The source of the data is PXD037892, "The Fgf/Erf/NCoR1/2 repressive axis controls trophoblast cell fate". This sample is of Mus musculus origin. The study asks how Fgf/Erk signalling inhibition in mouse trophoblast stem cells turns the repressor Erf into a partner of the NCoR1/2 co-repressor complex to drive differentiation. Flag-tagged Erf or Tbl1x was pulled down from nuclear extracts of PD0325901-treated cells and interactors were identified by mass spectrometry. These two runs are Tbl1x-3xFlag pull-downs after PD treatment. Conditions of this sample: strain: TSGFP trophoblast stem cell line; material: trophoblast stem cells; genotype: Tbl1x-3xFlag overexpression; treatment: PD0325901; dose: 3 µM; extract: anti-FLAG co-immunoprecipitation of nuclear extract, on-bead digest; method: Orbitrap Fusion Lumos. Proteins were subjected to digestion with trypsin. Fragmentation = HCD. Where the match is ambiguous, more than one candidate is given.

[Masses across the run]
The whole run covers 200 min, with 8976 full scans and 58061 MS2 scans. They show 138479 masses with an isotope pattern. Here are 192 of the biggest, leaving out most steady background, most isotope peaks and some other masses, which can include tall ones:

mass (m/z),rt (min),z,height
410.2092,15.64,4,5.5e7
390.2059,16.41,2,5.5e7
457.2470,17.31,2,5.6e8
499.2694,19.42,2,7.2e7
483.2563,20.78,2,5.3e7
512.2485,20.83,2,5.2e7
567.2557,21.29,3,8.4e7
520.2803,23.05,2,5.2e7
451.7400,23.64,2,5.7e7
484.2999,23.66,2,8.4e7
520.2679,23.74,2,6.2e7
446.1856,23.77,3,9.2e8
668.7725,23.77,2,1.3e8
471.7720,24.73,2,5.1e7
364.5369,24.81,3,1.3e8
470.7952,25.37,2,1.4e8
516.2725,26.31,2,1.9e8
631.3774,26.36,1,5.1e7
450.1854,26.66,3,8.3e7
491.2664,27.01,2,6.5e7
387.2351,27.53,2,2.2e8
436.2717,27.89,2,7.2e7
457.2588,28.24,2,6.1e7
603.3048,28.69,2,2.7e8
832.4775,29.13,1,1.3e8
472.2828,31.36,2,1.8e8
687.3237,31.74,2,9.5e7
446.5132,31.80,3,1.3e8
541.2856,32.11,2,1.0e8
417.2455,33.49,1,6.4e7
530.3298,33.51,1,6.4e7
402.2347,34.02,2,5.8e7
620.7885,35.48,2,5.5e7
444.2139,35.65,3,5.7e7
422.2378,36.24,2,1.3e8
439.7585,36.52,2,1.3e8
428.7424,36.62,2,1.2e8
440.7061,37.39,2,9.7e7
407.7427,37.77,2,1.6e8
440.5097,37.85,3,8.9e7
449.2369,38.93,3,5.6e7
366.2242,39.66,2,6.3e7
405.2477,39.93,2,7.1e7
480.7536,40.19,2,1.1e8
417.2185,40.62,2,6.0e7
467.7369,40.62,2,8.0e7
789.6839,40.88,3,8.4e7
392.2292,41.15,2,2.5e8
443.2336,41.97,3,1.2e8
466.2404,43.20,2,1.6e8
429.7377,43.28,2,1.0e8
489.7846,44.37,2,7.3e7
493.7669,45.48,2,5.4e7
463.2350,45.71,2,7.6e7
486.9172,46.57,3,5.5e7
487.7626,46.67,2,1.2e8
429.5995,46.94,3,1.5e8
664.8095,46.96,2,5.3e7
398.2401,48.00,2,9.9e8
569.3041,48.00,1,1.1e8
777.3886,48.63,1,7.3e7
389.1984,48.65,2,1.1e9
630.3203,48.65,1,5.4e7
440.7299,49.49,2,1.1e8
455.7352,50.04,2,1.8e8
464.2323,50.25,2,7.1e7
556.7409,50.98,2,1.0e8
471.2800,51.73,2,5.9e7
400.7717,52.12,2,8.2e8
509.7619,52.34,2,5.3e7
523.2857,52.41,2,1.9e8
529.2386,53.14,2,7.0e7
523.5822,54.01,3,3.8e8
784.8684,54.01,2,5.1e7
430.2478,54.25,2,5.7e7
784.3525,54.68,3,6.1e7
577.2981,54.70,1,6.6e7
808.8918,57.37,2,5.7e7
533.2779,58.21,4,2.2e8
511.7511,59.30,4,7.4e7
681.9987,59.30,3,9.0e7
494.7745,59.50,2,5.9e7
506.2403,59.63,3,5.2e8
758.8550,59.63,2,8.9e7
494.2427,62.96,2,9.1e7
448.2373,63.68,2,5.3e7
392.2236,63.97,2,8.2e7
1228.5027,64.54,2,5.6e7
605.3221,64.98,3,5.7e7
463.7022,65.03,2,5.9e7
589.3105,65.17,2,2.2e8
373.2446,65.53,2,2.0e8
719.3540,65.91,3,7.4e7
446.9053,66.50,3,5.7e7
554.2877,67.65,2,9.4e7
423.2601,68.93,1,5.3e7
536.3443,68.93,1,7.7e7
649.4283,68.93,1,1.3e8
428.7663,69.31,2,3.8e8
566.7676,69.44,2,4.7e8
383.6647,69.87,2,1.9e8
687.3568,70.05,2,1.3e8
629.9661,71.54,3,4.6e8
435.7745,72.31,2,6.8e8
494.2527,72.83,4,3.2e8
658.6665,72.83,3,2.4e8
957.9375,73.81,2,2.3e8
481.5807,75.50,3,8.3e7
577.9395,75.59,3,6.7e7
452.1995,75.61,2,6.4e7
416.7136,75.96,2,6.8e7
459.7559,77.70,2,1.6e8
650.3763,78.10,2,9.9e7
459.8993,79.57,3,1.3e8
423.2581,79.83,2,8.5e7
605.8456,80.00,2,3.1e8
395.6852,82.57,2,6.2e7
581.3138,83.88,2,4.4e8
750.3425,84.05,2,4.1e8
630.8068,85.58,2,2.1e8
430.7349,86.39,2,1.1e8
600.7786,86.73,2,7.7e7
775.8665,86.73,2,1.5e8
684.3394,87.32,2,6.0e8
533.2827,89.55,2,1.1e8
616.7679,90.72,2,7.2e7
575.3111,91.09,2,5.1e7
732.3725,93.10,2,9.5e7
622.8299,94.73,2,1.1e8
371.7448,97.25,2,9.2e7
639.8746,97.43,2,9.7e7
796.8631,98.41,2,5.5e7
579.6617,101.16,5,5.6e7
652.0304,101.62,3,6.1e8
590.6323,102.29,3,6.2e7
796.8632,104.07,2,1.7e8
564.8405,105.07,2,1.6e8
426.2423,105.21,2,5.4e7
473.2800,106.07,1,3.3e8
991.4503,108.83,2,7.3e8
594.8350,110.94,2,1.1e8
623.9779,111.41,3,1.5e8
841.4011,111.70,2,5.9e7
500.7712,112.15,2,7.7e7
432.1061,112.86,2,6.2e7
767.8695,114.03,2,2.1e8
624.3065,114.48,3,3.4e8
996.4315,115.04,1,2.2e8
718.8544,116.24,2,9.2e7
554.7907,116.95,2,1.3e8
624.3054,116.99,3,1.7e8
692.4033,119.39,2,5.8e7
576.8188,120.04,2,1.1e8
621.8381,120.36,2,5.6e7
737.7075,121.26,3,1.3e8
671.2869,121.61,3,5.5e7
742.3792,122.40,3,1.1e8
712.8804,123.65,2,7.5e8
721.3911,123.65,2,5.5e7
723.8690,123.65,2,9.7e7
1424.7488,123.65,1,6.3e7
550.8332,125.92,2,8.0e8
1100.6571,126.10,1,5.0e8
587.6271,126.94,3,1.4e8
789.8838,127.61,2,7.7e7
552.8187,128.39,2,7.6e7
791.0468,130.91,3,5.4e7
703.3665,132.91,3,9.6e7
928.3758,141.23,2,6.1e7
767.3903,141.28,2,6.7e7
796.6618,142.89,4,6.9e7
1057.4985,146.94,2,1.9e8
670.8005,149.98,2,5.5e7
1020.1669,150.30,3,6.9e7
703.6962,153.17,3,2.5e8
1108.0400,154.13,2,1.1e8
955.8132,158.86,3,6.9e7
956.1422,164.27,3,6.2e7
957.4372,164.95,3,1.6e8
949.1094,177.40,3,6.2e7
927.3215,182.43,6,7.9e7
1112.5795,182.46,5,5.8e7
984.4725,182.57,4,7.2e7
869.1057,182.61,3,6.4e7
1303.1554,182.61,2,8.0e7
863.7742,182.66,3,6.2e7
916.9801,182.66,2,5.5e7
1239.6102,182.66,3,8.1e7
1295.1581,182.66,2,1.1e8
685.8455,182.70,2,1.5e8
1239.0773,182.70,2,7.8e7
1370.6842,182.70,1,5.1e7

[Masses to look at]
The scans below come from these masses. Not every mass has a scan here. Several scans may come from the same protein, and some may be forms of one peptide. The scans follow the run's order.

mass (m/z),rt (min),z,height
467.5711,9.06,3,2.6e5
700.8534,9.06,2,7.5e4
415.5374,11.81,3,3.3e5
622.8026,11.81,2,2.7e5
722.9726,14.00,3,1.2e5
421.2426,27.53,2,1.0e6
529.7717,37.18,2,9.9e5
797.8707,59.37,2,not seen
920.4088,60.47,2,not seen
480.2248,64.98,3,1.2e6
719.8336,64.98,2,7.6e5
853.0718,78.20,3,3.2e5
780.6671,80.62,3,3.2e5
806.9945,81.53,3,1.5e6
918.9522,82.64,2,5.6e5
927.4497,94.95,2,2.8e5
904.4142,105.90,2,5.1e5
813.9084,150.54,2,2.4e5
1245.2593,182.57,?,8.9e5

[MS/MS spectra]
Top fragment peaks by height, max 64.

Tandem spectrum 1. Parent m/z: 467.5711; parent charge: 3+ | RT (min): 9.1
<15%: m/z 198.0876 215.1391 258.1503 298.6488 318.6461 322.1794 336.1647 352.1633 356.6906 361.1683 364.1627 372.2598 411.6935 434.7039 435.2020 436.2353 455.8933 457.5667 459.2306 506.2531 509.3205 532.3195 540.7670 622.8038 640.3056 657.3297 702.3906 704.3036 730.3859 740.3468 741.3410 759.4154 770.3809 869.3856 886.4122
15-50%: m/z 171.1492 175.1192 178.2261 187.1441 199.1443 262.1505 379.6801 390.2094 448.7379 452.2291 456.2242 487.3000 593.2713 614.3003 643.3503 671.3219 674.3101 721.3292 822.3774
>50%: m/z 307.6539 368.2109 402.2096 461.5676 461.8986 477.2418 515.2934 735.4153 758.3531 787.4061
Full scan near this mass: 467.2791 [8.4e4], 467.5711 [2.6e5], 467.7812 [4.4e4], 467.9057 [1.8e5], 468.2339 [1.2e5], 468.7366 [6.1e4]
Best hit: RSSALQSGHSSQR (confidence 99%)
Source protein: AF4/FMR2 family member 4 (Aff4, Q9ESC8)
Peak identities:
mz,ion
175.1192,y1
258.1503,b5(2+)
298.6488,y5-18(2+)
307.6539,y5(2+)
322.1794,b6(2+)
336.1647,y6(2+)
356.6906,b7-18(2+)
379.6801,y7(2+)
390.2094,y3
402.2096,b4
434.7039,y8-18(2+)
459.2306,y4-18
461.5676,p-18(3+)
461.8986,p-17(3+)
477.2418,y4
487.3000,a5
506.2531,b10(2+)
515.2934,b5
540.7670,b11-18(2+)
614.3003,y5
622.8038,y12(2+)
643.3503,b6
671.3219,y6
702.3906,a7
730.3859,b7
740.3468,y7-18
758.3531,y7
759.4154,a8
770.3809,b8-17
787.4061,b8
869.3856,y8-17
886.4122,y8

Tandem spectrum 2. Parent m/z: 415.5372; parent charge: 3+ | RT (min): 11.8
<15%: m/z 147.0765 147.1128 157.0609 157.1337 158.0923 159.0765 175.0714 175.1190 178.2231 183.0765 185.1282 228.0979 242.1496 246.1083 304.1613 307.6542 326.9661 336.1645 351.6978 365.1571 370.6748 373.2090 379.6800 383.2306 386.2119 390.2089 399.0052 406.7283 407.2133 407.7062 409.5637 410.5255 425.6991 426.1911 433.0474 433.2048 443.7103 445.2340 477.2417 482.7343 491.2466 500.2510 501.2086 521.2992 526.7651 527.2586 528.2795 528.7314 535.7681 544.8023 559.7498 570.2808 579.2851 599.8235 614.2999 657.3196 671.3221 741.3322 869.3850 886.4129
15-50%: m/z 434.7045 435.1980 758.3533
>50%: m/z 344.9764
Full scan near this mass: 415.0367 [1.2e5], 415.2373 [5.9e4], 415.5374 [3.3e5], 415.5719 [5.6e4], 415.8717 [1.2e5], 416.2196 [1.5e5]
Compared with scan 1, this peptide measures about 156.10 Da lighter. Recurring here: scan 1's y4, y5, y5(2+), y6, y6(2+), y7, y7(2+) and y8. Moved by the same mass: that scan's b4 to 246.1083 (b3 here).
Best hit: SSALQSGHSSQR (confidence 99%)
Source protein: AF4/FMR2 family member 4 (Aff4, Q9ESC8)
Peak identities:
mz,ion
147.0765,a2
157.0609,b2-18
157.1337,internal AL-28
158.0923,y1-17
159.0765,internal SA
175.0714,b2
175.1190,y1
185.1282,internal AL
228.0979,b3-18
242.1496,internal LQ
246.1083,b3
307.6542,y5(2+)
336.1645,y6(2+)
370.6748,y7-18(2+)
379.6800,y7(2+)
390.2089,y3
434.7045,y8-18(2+)
435.1980,y8-17(2+)
443.7103,y8(2+)
477.2417,y4
491.2466,y9-18(2+)
500.2510,y9(2+)
526.7651,y10-18(2+)
527.2586,y10-17(2+)
535.7681,y10(2+)
570.2808,y11-18(2+)
579.2851,y11(2+)
614.2999,y5
671.3221,y6
741.3322,y7-17
758.3533,y7
869.3850,y8-17
886.4129,y8

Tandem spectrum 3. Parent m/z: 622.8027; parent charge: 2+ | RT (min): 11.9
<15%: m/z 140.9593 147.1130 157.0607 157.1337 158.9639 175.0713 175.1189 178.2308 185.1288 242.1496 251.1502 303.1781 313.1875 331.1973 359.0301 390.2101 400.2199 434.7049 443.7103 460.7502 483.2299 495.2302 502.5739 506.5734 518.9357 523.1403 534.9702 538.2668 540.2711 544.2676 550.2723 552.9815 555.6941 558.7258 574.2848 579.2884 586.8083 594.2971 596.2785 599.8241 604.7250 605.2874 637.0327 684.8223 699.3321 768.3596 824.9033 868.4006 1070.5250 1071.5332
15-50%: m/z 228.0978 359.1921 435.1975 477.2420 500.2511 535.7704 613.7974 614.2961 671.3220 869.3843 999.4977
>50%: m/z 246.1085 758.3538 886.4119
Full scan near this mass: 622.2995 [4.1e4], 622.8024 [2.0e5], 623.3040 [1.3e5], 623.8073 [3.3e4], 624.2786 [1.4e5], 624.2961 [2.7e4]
The same neutral mass as scan 2, at another charge and at about the same time. Shared peaks include scan 2's y5, y6, y7, y8, y8(2+), y9(2+), y10(2+) and y11(2+).
Best hit: SSALQSGHSSQR (confidence 99%)
Source protein: AF4/FMR2 family member 4 (Aff4, Q9ESC8)
Peak identities:
mz,ion
157.0607,b2-18
157.1337,internal AL-28
175.0713,b2
175.1189,y1
185.1288,internal AL
228.0978,b3-18
242.1496,internal LQ
246.1085,b3
303.1781,y2
313.1875,internal ALQ
331.1973,a4
359.1921,b4
390.2101,y3
400.2199,internal SALQ
434.7049,y8-18(2+)
435.1975,y8-17(2+)
443.7103,y8(2+)
477.2420,y4
500.2511,y9(2+)
535.7704,y10(2+)
574.2848,b6
579.2884,y11(2+)
613.7974,p-18(2+)
614.2961,y5
671.3220,y6
758.3538,y7
768.3596,b8
868.4006,y8-18
869.3843,y8-17
886.4119,y8
999.4977,y9
1070.5250,y10
1071.5332,y10 isotope

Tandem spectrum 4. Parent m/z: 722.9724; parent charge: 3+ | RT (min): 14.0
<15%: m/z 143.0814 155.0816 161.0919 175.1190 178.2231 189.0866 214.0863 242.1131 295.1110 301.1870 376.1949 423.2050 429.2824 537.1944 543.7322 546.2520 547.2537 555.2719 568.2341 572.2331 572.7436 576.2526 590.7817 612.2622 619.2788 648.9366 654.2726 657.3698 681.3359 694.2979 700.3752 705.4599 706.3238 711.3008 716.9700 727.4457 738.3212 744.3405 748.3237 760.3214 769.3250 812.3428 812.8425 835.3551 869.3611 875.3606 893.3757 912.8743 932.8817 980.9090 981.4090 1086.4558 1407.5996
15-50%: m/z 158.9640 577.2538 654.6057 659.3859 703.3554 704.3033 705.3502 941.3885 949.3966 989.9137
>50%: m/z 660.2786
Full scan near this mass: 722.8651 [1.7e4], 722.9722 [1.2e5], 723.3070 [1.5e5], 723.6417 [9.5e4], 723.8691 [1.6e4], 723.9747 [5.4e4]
Best hit: STPGSNSEPSHHNSEGADNSR (confidence 99%)
Source protein: AF4/FMR2 family member 4 (Aff4, Q9ESC8)
Peak identities:
mz,ion
161.0919,a2
175.1190,y1
189.0866,b2
242.1131,internal PGS
376.1949,y3
543.7322,y10(2+)
572.2331,internal PGSNSE
612.2622,y11(2+)
619.2788,y6
660.2786,y19(3+)
704.3033,y13(2+)
716.9700,p-18(3+)
748.3237,y7
812.3428,y15(2+)
812.8425,y15(2+) isotope
835.3551,y8
869.3611,y16(2+)
912.8743,y17(2+)
932.8817,y18-17(2+)
941.3885,y18(2+)
949.3966,y9
980.9090,y19-18(2+)
981.4090,y19-17(2+)
989.9137,y19(2+)
1086.4558,y10
1407.5996,y13

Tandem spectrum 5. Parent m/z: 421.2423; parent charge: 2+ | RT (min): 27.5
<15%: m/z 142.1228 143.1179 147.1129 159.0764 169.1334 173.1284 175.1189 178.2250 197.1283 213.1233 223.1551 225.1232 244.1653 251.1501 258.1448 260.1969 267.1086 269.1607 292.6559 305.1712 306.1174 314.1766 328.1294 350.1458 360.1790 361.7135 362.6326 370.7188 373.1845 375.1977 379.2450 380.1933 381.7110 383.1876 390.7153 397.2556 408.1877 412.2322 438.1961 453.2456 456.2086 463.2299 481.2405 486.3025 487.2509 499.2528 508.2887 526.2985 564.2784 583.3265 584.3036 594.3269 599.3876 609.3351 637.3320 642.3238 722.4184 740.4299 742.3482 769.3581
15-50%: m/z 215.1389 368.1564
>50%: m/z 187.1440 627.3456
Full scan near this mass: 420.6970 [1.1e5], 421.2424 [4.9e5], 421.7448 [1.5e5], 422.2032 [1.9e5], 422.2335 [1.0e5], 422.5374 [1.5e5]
Best hit: TLTEHLK (confidence 99%)
Source protein: AF4/FMR2 family member 4 (Aff4, Q9ESC8)
Peak identities:
mz,ion
147.1129,y1
187.1440,a2
197.1283,b2-18
215.1389,b2
223.1551,internal HL-28
251.1501,internal HL
260.1969,y2
267.1086,internal EH
305.1712,y5-18(2+)
314.1766,y5(2+)
350.1458,internal TEH-18
361.7135,y6-18(2+)
368.1564,internal TEH
370.7188,y6(2+)
379.2450,y3-18
380.1933,internal EHL
397.2556,y3
481.2405,internal LTEH
508.2887,y4-18
526.2985,y4
564.2784,b5-18
609.3351,y5-18
627.3456,y5
722.4184,y6-18
740.4299,y6

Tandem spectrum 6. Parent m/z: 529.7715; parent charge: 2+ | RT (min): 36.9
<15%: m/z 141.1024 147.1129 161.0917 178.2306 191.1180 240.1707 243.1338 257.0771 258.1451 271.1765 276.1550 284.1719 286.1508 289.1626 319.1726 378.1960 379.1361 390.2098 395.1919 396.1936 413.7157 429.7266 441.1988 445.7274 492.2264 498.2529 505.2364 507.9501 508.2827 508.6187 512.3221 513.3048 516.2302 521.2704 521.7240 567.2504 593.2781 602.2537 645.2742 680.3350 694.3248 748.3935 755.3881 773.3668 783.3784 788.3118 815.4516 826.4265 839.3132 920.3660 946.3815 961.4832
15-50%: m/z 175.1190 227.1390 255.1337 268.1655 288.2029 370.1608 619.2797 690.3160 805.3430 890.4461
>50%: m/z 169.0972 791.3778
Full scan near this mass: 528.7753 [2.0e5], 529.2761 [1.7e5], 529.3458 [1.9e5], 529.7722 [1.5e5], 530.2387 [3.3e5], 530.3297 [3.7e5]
Best hit: PAVPTTTDEK (confidence 99%)
Source protein: AF4/FMR2 family member 4 (Aff4, Q9ESC8)
Peak identities:
mz,ion
141.1024,a2
147.1129,y1
169.0972,b2
240.1707,a3
258.1451,y2-18
268.1655,b3
276.1550,y2
396.1936,y7(2+)
445.7274,y8(2+)
492.2264,y4
516.2302,internal PTTTD
593.2781,y5
645.2742,internal PTTTDE
694.3248,y6
773.3668,y7-18
791.3778,y7
890.4461,y8
961.4832,y9

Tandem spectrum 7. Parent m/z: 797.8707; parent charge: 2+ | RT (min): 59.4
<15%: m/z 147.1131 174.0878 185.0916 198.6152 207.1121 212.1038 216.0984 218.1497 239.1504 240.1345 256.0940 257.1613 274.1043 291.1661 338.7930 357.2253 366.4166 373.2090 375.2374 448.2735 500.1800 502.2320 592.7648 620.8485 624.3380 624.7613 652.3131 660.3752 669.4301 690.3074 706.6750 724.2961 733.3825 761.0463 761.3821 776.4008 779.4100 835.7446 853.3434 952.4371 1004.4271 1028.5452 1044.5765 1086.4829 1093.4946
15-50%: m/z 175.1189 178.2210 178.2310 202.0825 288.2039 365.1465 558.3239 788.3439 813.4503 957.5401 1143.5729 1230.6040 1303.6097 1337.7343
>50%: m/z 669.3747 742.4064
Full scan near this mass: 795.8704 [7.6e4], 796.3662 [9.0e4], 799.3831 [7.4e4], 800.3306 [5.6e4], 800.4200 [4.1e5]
Best hit: NSYSN(deam)SQAPSPGLGSK (confidence 98%)
Source protein: AF4/FMR2 family member 4 (Aff4, Q9ESC8)
Peak identities:
mz,ion
147.1131,y1
174.0878,a2
202.0825,b2
291.1661,y3
365.1465,b3
558.3239,y6
742.4064,y8
813.4503,y9
853.3434,b8
1028.5452,y11
1143.5729,y12
1230.6040,y13

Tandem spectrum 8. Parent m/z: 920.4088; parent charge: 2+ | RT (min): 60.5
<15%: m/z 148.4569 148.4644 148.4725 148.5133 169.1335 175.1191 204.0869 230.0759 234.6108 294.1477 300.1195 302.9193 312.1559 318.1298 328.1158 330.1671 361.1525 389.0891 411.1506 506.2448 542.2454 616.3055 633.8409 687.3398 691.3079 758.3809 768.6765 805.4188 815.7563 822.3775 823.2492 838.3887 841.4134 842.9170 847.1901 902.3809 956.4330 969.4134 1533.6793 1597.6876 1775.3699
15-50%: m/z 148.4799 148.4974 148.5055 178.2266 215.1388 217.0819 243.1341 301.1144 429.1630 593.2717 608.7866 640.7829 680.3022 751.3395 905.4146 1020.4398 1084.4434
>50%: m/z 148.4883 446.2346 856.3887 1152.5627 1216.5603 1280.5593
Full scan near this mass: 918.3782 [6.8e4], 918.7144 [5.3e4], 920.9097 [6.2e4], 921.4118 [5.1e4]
Best hit: IESETPVDM(ox)AASM(ox)PSSR (confidence 99%)
Source protein: AF4/FMR2 family member 4 (Aff4, Q9ESC8)
Peak identities:
mz,ion
175.1191,y1
215.1388,a2
243.1341,b2
300.1195,internal SET-18
312.1559,b3-18
318.1298,internal SET
330.1671,b3
446.2346,y4
542.2454,b5-18
593.2717,y5
608.7866,y12-64(2+)
616.3055,y6-64
640.7829,y12(2+)
680.3022,y6
687.3398,y7-64
691.3079,y13(2+)
751.3395,y7
758.3809,y8-64
822.3775,y8
905.4146,y9-64
969.4134,y9
1020.4398,y10-64
1084.4434,y10
1216.5603,y12-64
1280.5593,y12
1533.6793,y15-64
1597.6876,y15

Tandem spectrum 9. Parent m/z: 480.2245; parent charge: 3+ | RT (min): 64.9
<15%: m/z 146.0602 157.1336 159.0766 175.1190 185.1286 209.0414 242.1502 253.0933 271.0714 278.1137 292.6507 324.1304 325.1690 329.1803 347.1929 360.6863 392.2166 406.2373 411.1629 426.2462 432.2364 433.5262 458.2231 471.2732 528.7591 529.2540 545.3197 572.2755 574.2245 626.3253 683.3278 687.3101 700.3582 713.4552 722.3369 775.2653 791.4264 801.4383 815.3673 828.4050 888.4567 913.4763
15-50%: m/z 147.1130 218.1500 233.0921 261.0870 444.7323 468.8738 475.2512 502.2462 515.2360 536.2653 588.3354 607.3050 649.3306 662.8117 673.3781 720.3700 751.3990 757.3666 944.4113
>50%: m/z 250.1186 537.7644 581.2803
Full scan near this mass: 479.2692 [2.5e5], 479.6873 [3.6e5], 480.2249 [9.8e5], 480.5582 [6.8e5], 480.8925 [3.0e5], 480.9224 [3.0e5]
Best hit: NYSADHYLQEAK (confidence 99%)
Source protein: AF4/FMR2 family member 4 (Aff4, Q9ESC8)
Peak identities:
mz,ion
147.1130,y1
159.0766,internal SA
218.1500,y2
242.1502,internal LQ
250.1186,a2
253.0933,internal DH
261.0870,b2-17
278.1137,b2
324.1304,internal ADH
329.1803,y3-18
347.1929,y3
411.1629,internal SADH
444.7323,y7(2+)
458.2231,y4-17
475.2512,y4
502.2462,y8(2+)
528.7591,y9-18(2+)
529.2540,y9-17(2+)
537.7644,y9(2+)
572.2755,y10-18(2+)
581.2803,y10(2+)
588.3354,y5
662.8117,y11(2+)
751.3990,y6
888.4567,y7

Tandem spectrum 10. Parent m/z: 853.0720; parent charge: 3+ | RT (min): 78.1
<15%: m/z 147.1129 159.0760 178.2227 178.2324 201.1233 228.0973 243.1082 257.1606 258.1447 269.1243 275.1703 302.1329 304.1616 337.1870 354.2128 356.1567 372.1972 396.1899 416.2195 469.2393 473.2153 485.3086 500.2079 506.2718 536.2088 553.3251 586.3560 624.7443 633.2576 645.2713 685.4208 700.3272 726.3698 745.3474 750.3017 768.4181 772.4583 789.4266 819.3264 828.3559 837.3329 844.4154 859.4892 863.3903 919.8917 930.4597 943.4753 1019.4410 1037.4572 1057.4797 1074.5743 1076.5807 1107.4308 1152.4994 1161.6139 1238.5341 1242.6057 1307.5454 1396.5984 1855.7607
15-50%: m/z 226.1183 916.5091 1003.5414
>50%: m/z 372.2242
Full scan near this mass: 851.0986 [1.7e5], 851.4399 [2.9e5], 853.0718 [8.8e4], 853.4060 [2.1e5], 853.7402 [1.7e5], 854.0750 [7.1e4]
Best hit: LSPGNSGSYSSGGSSASASGSSVTIPQK (confidence 99%)
Source protein: AF4/FMR2 family member 4 (Aff4, Q9ESC8)
Peak identities:
mz,ion
147.1129,y1
159.0760,internal SA
201.1233,b2
226.1183,internal PQ
257.1606,y2-18
258.1447,y2-17
269.1243,internal PGN
275.1703,y2
337.1870,b4-18
354.2128,y3-18
356.1567,internal SPGN
372.2242,y3
469.2393,b5
485.3086,y4
500.2079,internal PGNSGS
586.3560,y5
685.4208,y6
700.3272,b8
772.4583,y7
859.4892,y8
863.3903,b9
916.5091,y9
1003.5414,y10
1019.4410,b11-18
1037.4572,b11
1074.5743,y11
1161.6139,y12
1238.5341,b14
1307.5454,b15-18
1396.5984,b16
1855.7607,b22-17

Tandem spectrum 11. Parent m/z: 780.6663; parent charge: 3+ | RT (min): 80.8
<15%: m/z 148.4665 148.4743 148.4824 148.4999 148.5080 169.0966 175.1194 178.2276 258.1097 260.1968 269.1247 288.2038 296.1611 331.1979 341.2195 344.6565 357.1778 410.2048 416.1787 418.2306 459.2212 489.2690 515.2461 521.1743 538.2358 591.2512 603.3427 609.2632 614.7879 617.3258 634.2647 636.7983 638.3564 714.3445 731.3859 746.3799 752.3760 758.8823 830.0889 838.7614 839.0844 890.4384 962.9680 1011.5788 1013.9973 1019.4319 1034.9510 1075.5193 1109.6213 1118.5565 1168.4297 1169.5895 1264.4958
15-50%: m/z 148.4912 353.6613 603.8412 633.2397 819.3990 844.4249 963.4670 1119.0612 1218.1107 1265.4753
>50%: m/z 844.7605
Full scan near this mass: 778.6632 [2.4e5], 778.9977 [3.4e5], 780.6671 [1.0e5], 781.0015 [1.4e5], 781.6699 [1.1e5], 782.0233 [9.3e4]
Best hit: HEAPSSPLAGQPC(mmts)GDDQN(deam)ASPSK (confidence 65%) / HEAPSSPLAGQPC(mmts)GDDQ(deam)NASPSK (confidence 20%)
Same sequence; the site is what is uncertain.
Source protein: a variant or close relative of Nuclear receptor corepressor 1 (Ncor1, Q60974)
Peak identities, assuming the first:
mz,ion
331.1979,y3
344.6565,b7-18(2+)
353.6613,b7(2+)
410.2048,b8(2+)
418.2306,y4
489.2690,y5
591.2512,b6-18
609.2632,b6
633.2397,y12(2+)
714.3445,y7-18
819.3990,b8
890.4384,b9
1019.4319,y10
1075.5193,b11
1168.4297,y11
1265.4753,y12

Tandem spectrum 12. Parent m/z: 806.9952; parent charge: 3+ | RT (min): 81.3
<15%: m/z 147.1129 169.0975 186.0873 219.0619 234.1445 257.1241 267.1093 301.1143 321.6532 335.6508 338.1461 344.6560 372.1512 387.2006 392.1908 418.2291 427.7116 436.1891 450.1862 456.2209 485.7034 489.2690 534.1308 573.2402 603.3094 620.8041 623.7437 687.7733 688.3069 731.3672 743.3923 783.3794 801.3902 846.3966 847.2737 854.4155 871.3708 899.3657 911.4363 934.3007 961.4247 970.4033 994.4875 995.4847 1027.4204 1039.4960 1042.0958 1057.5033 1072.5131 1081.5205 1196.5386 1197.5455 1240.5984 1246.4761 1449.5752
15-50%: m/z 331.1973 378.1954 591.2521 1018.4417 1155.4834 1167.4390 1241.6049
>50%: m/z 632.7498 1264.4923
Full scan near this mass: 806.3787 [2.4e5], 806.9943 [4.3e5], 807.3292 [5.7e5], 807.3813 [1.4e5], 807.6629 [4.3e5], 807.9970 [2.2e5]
Best hit: HEAPSS(ph)PLAGQPC(mmts)GDDQNASPSK (confidence 70%) / HEAPS(ph)SPLAGQPC(mmts)GDDQNASPSK (confidence 25%)
Same sequence; the site is what is uncertain.
Source protein: a variant or close relative of Nuclear receptor corepressor 1 (Ncor1, Q60974)
Peak identities, assuming the first:
mz,ion
147.1129,y1
169.0975,internal AP
186.0873,internal GQ
234.1445,y2
257.1241,internal AGQ
267.1093,b2
331.1973,y3
338.1461,b3
344.6560,b7-98(2+)
418.2291,y4
450.1862,b8(2+)
485.7034,b9(2+)
489.2690,y5
534.1308,internal PC(mmts)GDD
591.2521,b6-98
603.3094,y6
623.7437,y12-18(2+)
632.7498,y12(2+)
687.7733,y13-18(2+)
688.3069,b7-98
731.3672,y7
801.3902,b8-98
846.3966,y8
871.3708,a8
899.3657,b8
961.4247,y9
970.4033,b9
1018.4417,y10
1027.4204,b10
1057.5033,b11-98
1155.4834,b11
1167.4390,y11
1246.4761,y12-18
1264.4923,y12
1449.5752,y14

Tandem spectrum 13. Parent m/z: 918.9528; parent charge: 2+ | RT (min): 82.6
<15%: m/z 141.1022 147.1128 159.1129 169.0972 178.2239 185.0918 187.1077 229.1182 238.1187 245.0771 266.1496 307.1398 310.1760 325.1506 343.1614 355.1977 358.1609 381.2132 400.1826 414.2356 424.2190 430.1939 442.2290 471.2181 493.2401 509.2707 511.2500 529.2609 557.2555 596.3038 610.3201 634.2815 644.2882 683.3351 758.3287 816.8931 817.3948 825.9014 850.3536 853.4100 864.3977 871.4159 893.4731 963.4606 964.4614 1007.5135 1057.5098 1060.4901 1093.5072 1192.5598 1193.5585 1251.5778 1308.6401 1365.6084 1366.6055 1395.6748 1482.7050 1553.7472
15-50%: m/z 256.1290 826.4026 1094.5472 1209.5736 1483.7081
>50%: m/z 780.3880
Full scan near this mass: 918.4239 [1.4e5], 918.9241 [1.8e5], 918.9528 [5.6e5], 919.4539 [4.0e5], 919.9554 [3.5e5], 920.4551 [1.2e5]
Best hit: VSPASSVDSNIPSSQAYK (confidence 99%)
Source protein: AF4/FMR2 family member 4 (Aff4, Q9ESC8)
Peak identities:
mz,ion
147.1128,y1
159.1129,a2
169.0972,b2-18
185.0918,internal SP
187.1077,b2
238.1187,internal SPA-18
256.1290,internal SPA
266.1496,b3-18
310.1760,y2
343.1614,internal SPAS
355.1977,b4
381.2132,y3
400.1826,internal PSSQ
414.2356,a5
424.2190,b5-18
430.1939,internal DSNI
442.2290,b5
471.2181,internal PSSQA
509.2707,y4
511.2500,b6-18
529.2609,b6
557.2555,internal PASSVD
596.3038,y5
610.3201,b7-18
634.2815,internal PSSQAY
683.3351,y6
780.3880,y7
816.8931,y16-18(2+)
817.3948,y16-17(2+)
825.9014,y16(2+)
826.4026,y16(2+) isotope
893.4731,y8
1007.5135,y9
1057.5098,b11
1094.5472,y10
1209.5736,y11
1308.6401,y12
1395.6748,y13
1482.7050,y14
1483.7081,y14 isotope
1553.7472,y15
Apparently also in the isolation window: IDEIDGTEVEETQTEK (2+, m/z 918.42): b2 229.1182, b3 358.1609, y7 864.3977, y8 963.4606, y10 1193.5585, y12 1365.6084

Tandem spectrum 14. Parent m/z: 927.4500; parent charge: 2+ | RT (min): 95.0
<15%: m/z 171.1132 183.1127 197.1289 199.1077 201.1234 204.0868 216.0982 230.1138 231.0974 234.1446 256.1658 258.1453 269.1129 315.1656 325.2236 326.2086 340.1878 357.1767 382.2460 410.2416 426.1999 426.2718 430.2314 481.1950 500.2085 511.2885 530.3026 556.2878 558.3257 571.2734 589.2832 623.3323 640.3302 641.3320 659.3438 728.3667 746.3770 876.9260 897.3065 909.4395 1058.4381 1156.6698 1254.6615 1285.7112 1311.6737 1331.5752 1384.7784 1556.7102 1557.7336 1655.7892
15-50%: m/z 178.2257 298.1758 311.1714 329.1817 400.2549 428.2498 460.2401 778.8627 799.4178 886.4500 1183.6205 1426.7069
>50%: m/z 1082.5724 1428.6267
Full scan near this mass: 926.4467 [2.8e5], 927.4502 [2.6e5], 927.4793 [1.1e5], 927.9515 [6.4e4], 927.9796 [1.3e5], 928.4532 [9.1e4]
Best hit: TPVKPSSVEEEDSFFR (confidence 90%)
Source protein: AF4/FMR2 family member 4 (Aff4, Q9ESC8)
Peak identities:
mz,ion
171.1132,a2
199.1077,b2
298.1758,b3
325.2236,internal PVK
426.2718,b4
556.2878,y4
778.8627,y13(2+)
876.9260,y15(2+)
1058.4381,y8
1331.5752,y11
1428.6267,y12
1556.7102,y13
1655.7892,y14

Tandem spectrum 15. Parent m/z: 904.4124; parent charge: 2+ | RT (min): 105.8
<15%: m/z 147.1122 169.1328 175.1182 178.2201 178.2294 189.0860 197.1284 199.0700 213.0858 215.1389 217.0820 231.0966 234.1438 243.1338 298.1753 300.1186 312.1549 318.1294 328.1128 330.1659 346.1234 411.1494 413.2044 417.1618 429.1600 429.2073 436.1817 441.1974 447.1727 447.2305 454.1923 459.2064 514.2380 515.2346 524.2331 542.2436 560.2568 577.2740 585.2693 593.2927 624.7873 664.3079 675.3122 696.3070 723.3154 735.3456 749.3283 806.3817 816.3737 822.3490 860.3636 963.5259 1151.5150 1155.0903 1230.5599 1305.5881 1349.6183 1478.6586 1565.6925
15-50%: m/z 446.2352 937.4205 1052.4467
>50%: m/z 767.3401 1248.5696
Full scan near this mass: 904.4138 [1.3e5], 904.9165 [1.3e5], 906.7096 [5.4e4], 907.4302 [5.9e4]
Compared with scan 8, this peptide measures about 31.99 Da lighter. Recurring here: that scan's b2, b3, y1 and y4. Moved by the same mass, divided by the ion's charge: scan 8's y9 to 937.4205, y10 to 1052.4467, y12 to 1248.5696, y12(2+) to 624.7873, y13(2+) to 675.3122.
Best hit: IESETPVDMAASMPSSR (confidence 99%)
Source protein: AF4/FMR2 family member 4 (Aff4, Q9ESC8)
Peak identities:
mz,ion
169.1328,internal PV-28
175.1182,y1
189.0860,internal ES-28
197.1284,internal PV
199.0700,internal ES-18
213.0858,internal ET-18
215.1389,a2
217.0820,internal ES
231.0966,internal ET
243.1338,b2
298.1753,internal TPV
300.1186,internal SET-18
312.1549,b3-18
318.1294,internal SET
328.1128,internal ESE-18
330.1659,b3
346.1234,internal ESE
413.2044,internal TPVD
429.2073,y4-17
441.1974,b4-18
446.2352,y4
447.1727,internal ESET
459.2064,b4
542.2436,b5-18
560.2568,b5
577.2740,y5
585.2693,internal PVDMAA
624.7873,y12(2+)
664.3079,y6
675.3122,y13(2+)
735.3456,y7
806.3817,y8
937.4205,y9
1052.4467,y10
1151.5150,y11
1230.5599,y12-18
1248.5696,y12
1349.6183,y13
1478.6586,y14
1565.6925,y15

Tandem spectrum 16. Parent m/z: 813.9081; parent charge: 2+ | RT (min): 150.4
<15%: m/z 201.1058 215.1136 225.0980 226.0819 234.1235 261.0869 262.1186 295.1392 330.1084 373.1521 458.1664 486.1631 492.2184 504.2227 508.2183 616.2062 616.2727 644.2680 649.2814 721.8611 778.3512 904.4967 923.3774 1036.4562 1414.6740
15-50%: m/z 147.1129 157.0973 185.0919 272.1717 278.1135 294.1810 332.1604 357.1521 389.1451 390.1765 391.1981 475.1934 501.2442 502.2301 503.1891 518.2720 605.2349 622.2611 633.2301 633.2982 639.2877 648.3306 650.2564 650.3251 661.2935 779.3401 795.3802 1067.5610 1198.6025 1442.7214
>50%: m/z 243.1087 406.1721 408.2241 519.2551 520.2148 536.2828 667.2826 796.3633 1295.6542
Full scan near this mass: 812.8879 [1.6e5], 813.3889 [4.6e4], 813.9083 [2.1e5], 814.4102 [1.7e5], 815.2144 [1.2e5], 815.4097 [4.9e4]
Best hit: SPFPMYSDTVELIK (confidence 90%)
Source protein: AF4/FMR2 family member 4 (Aff4, Q9ESC8)
Peak identities:
mz,ion
147.1129,y1
157.0973,a2
185.0919,b2
332.1604,b3
648.3306,y11(2+)
721.8611,y12(2+)
904.4967,y8
1067.5610,y9
1198.6025,y10
1295.6542,y11
1442.7214,y12

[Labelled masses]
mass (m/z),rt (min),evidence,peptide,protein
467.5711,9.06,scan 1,RSSALQSGHSSQR,Aff4
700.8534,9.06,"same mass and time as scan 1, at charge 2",RSSALQSGHSSQR,Aff4
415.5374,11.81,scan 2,SSALQSGHSSQR,Aff4
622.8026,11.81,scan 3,SSALQSGHSSQR,Aff4
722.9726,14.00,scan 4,STPGSNSEPSHHNSEGADNSR,Aff4
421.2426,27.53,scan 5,TLTEHLK,Aff4
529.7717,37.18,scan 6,PAVPTTTDEK,Aff4
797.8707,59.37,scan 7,NSYSN(deam)SQAPSPGLGSK,Aff4
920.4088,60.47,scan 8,IESETPVDM(ox)AASM(ox)PSSR,Aff4
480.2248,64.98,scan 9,NYSADHYLQEAK,Aff4
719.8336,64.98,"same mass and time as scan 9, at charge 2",NYSADHYLQEAK,Aff4
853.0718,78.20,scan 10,LSPGNSGSYSSGGSSASASGSSVTIPQK,Aff4
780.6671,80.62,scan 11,HEAPSSPLAGQPC(mmts)GDDQN(deam)ASPSK (site uncertain),a variant or close relative of Ncor1
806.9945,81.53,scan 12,HEAPSS(ph)PLAGQPC(mmts)GDDQNASPSK (site uncertain),a variant or close relative of Ncor1
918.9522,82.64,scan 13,VSPASSVDSNIPSSQAYK,Aff4
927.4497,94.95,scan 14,TPVKPSSVEEEDSFFR,Aff4
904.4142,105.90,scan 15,IESETPVDMAASMPSSR,Aff4
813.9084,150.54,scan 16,SPFPMYSDTVELIK,Aff4
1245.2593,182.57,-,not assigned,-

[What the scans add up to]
- Scans 1, 2, 3, 4, 5, 6, 7, 8, 9, 10, 13, 14, 15 and 16: 12 peptides of AF4/FMR2 family member 4 (Aff4, Q9ESC8). These scans cover residues 80-89, 123-135, 400-420, 481-498, 579-595, 669-684, 909-920, 962-975, 1024-1046 and 1058-1085 of its 1160 residues.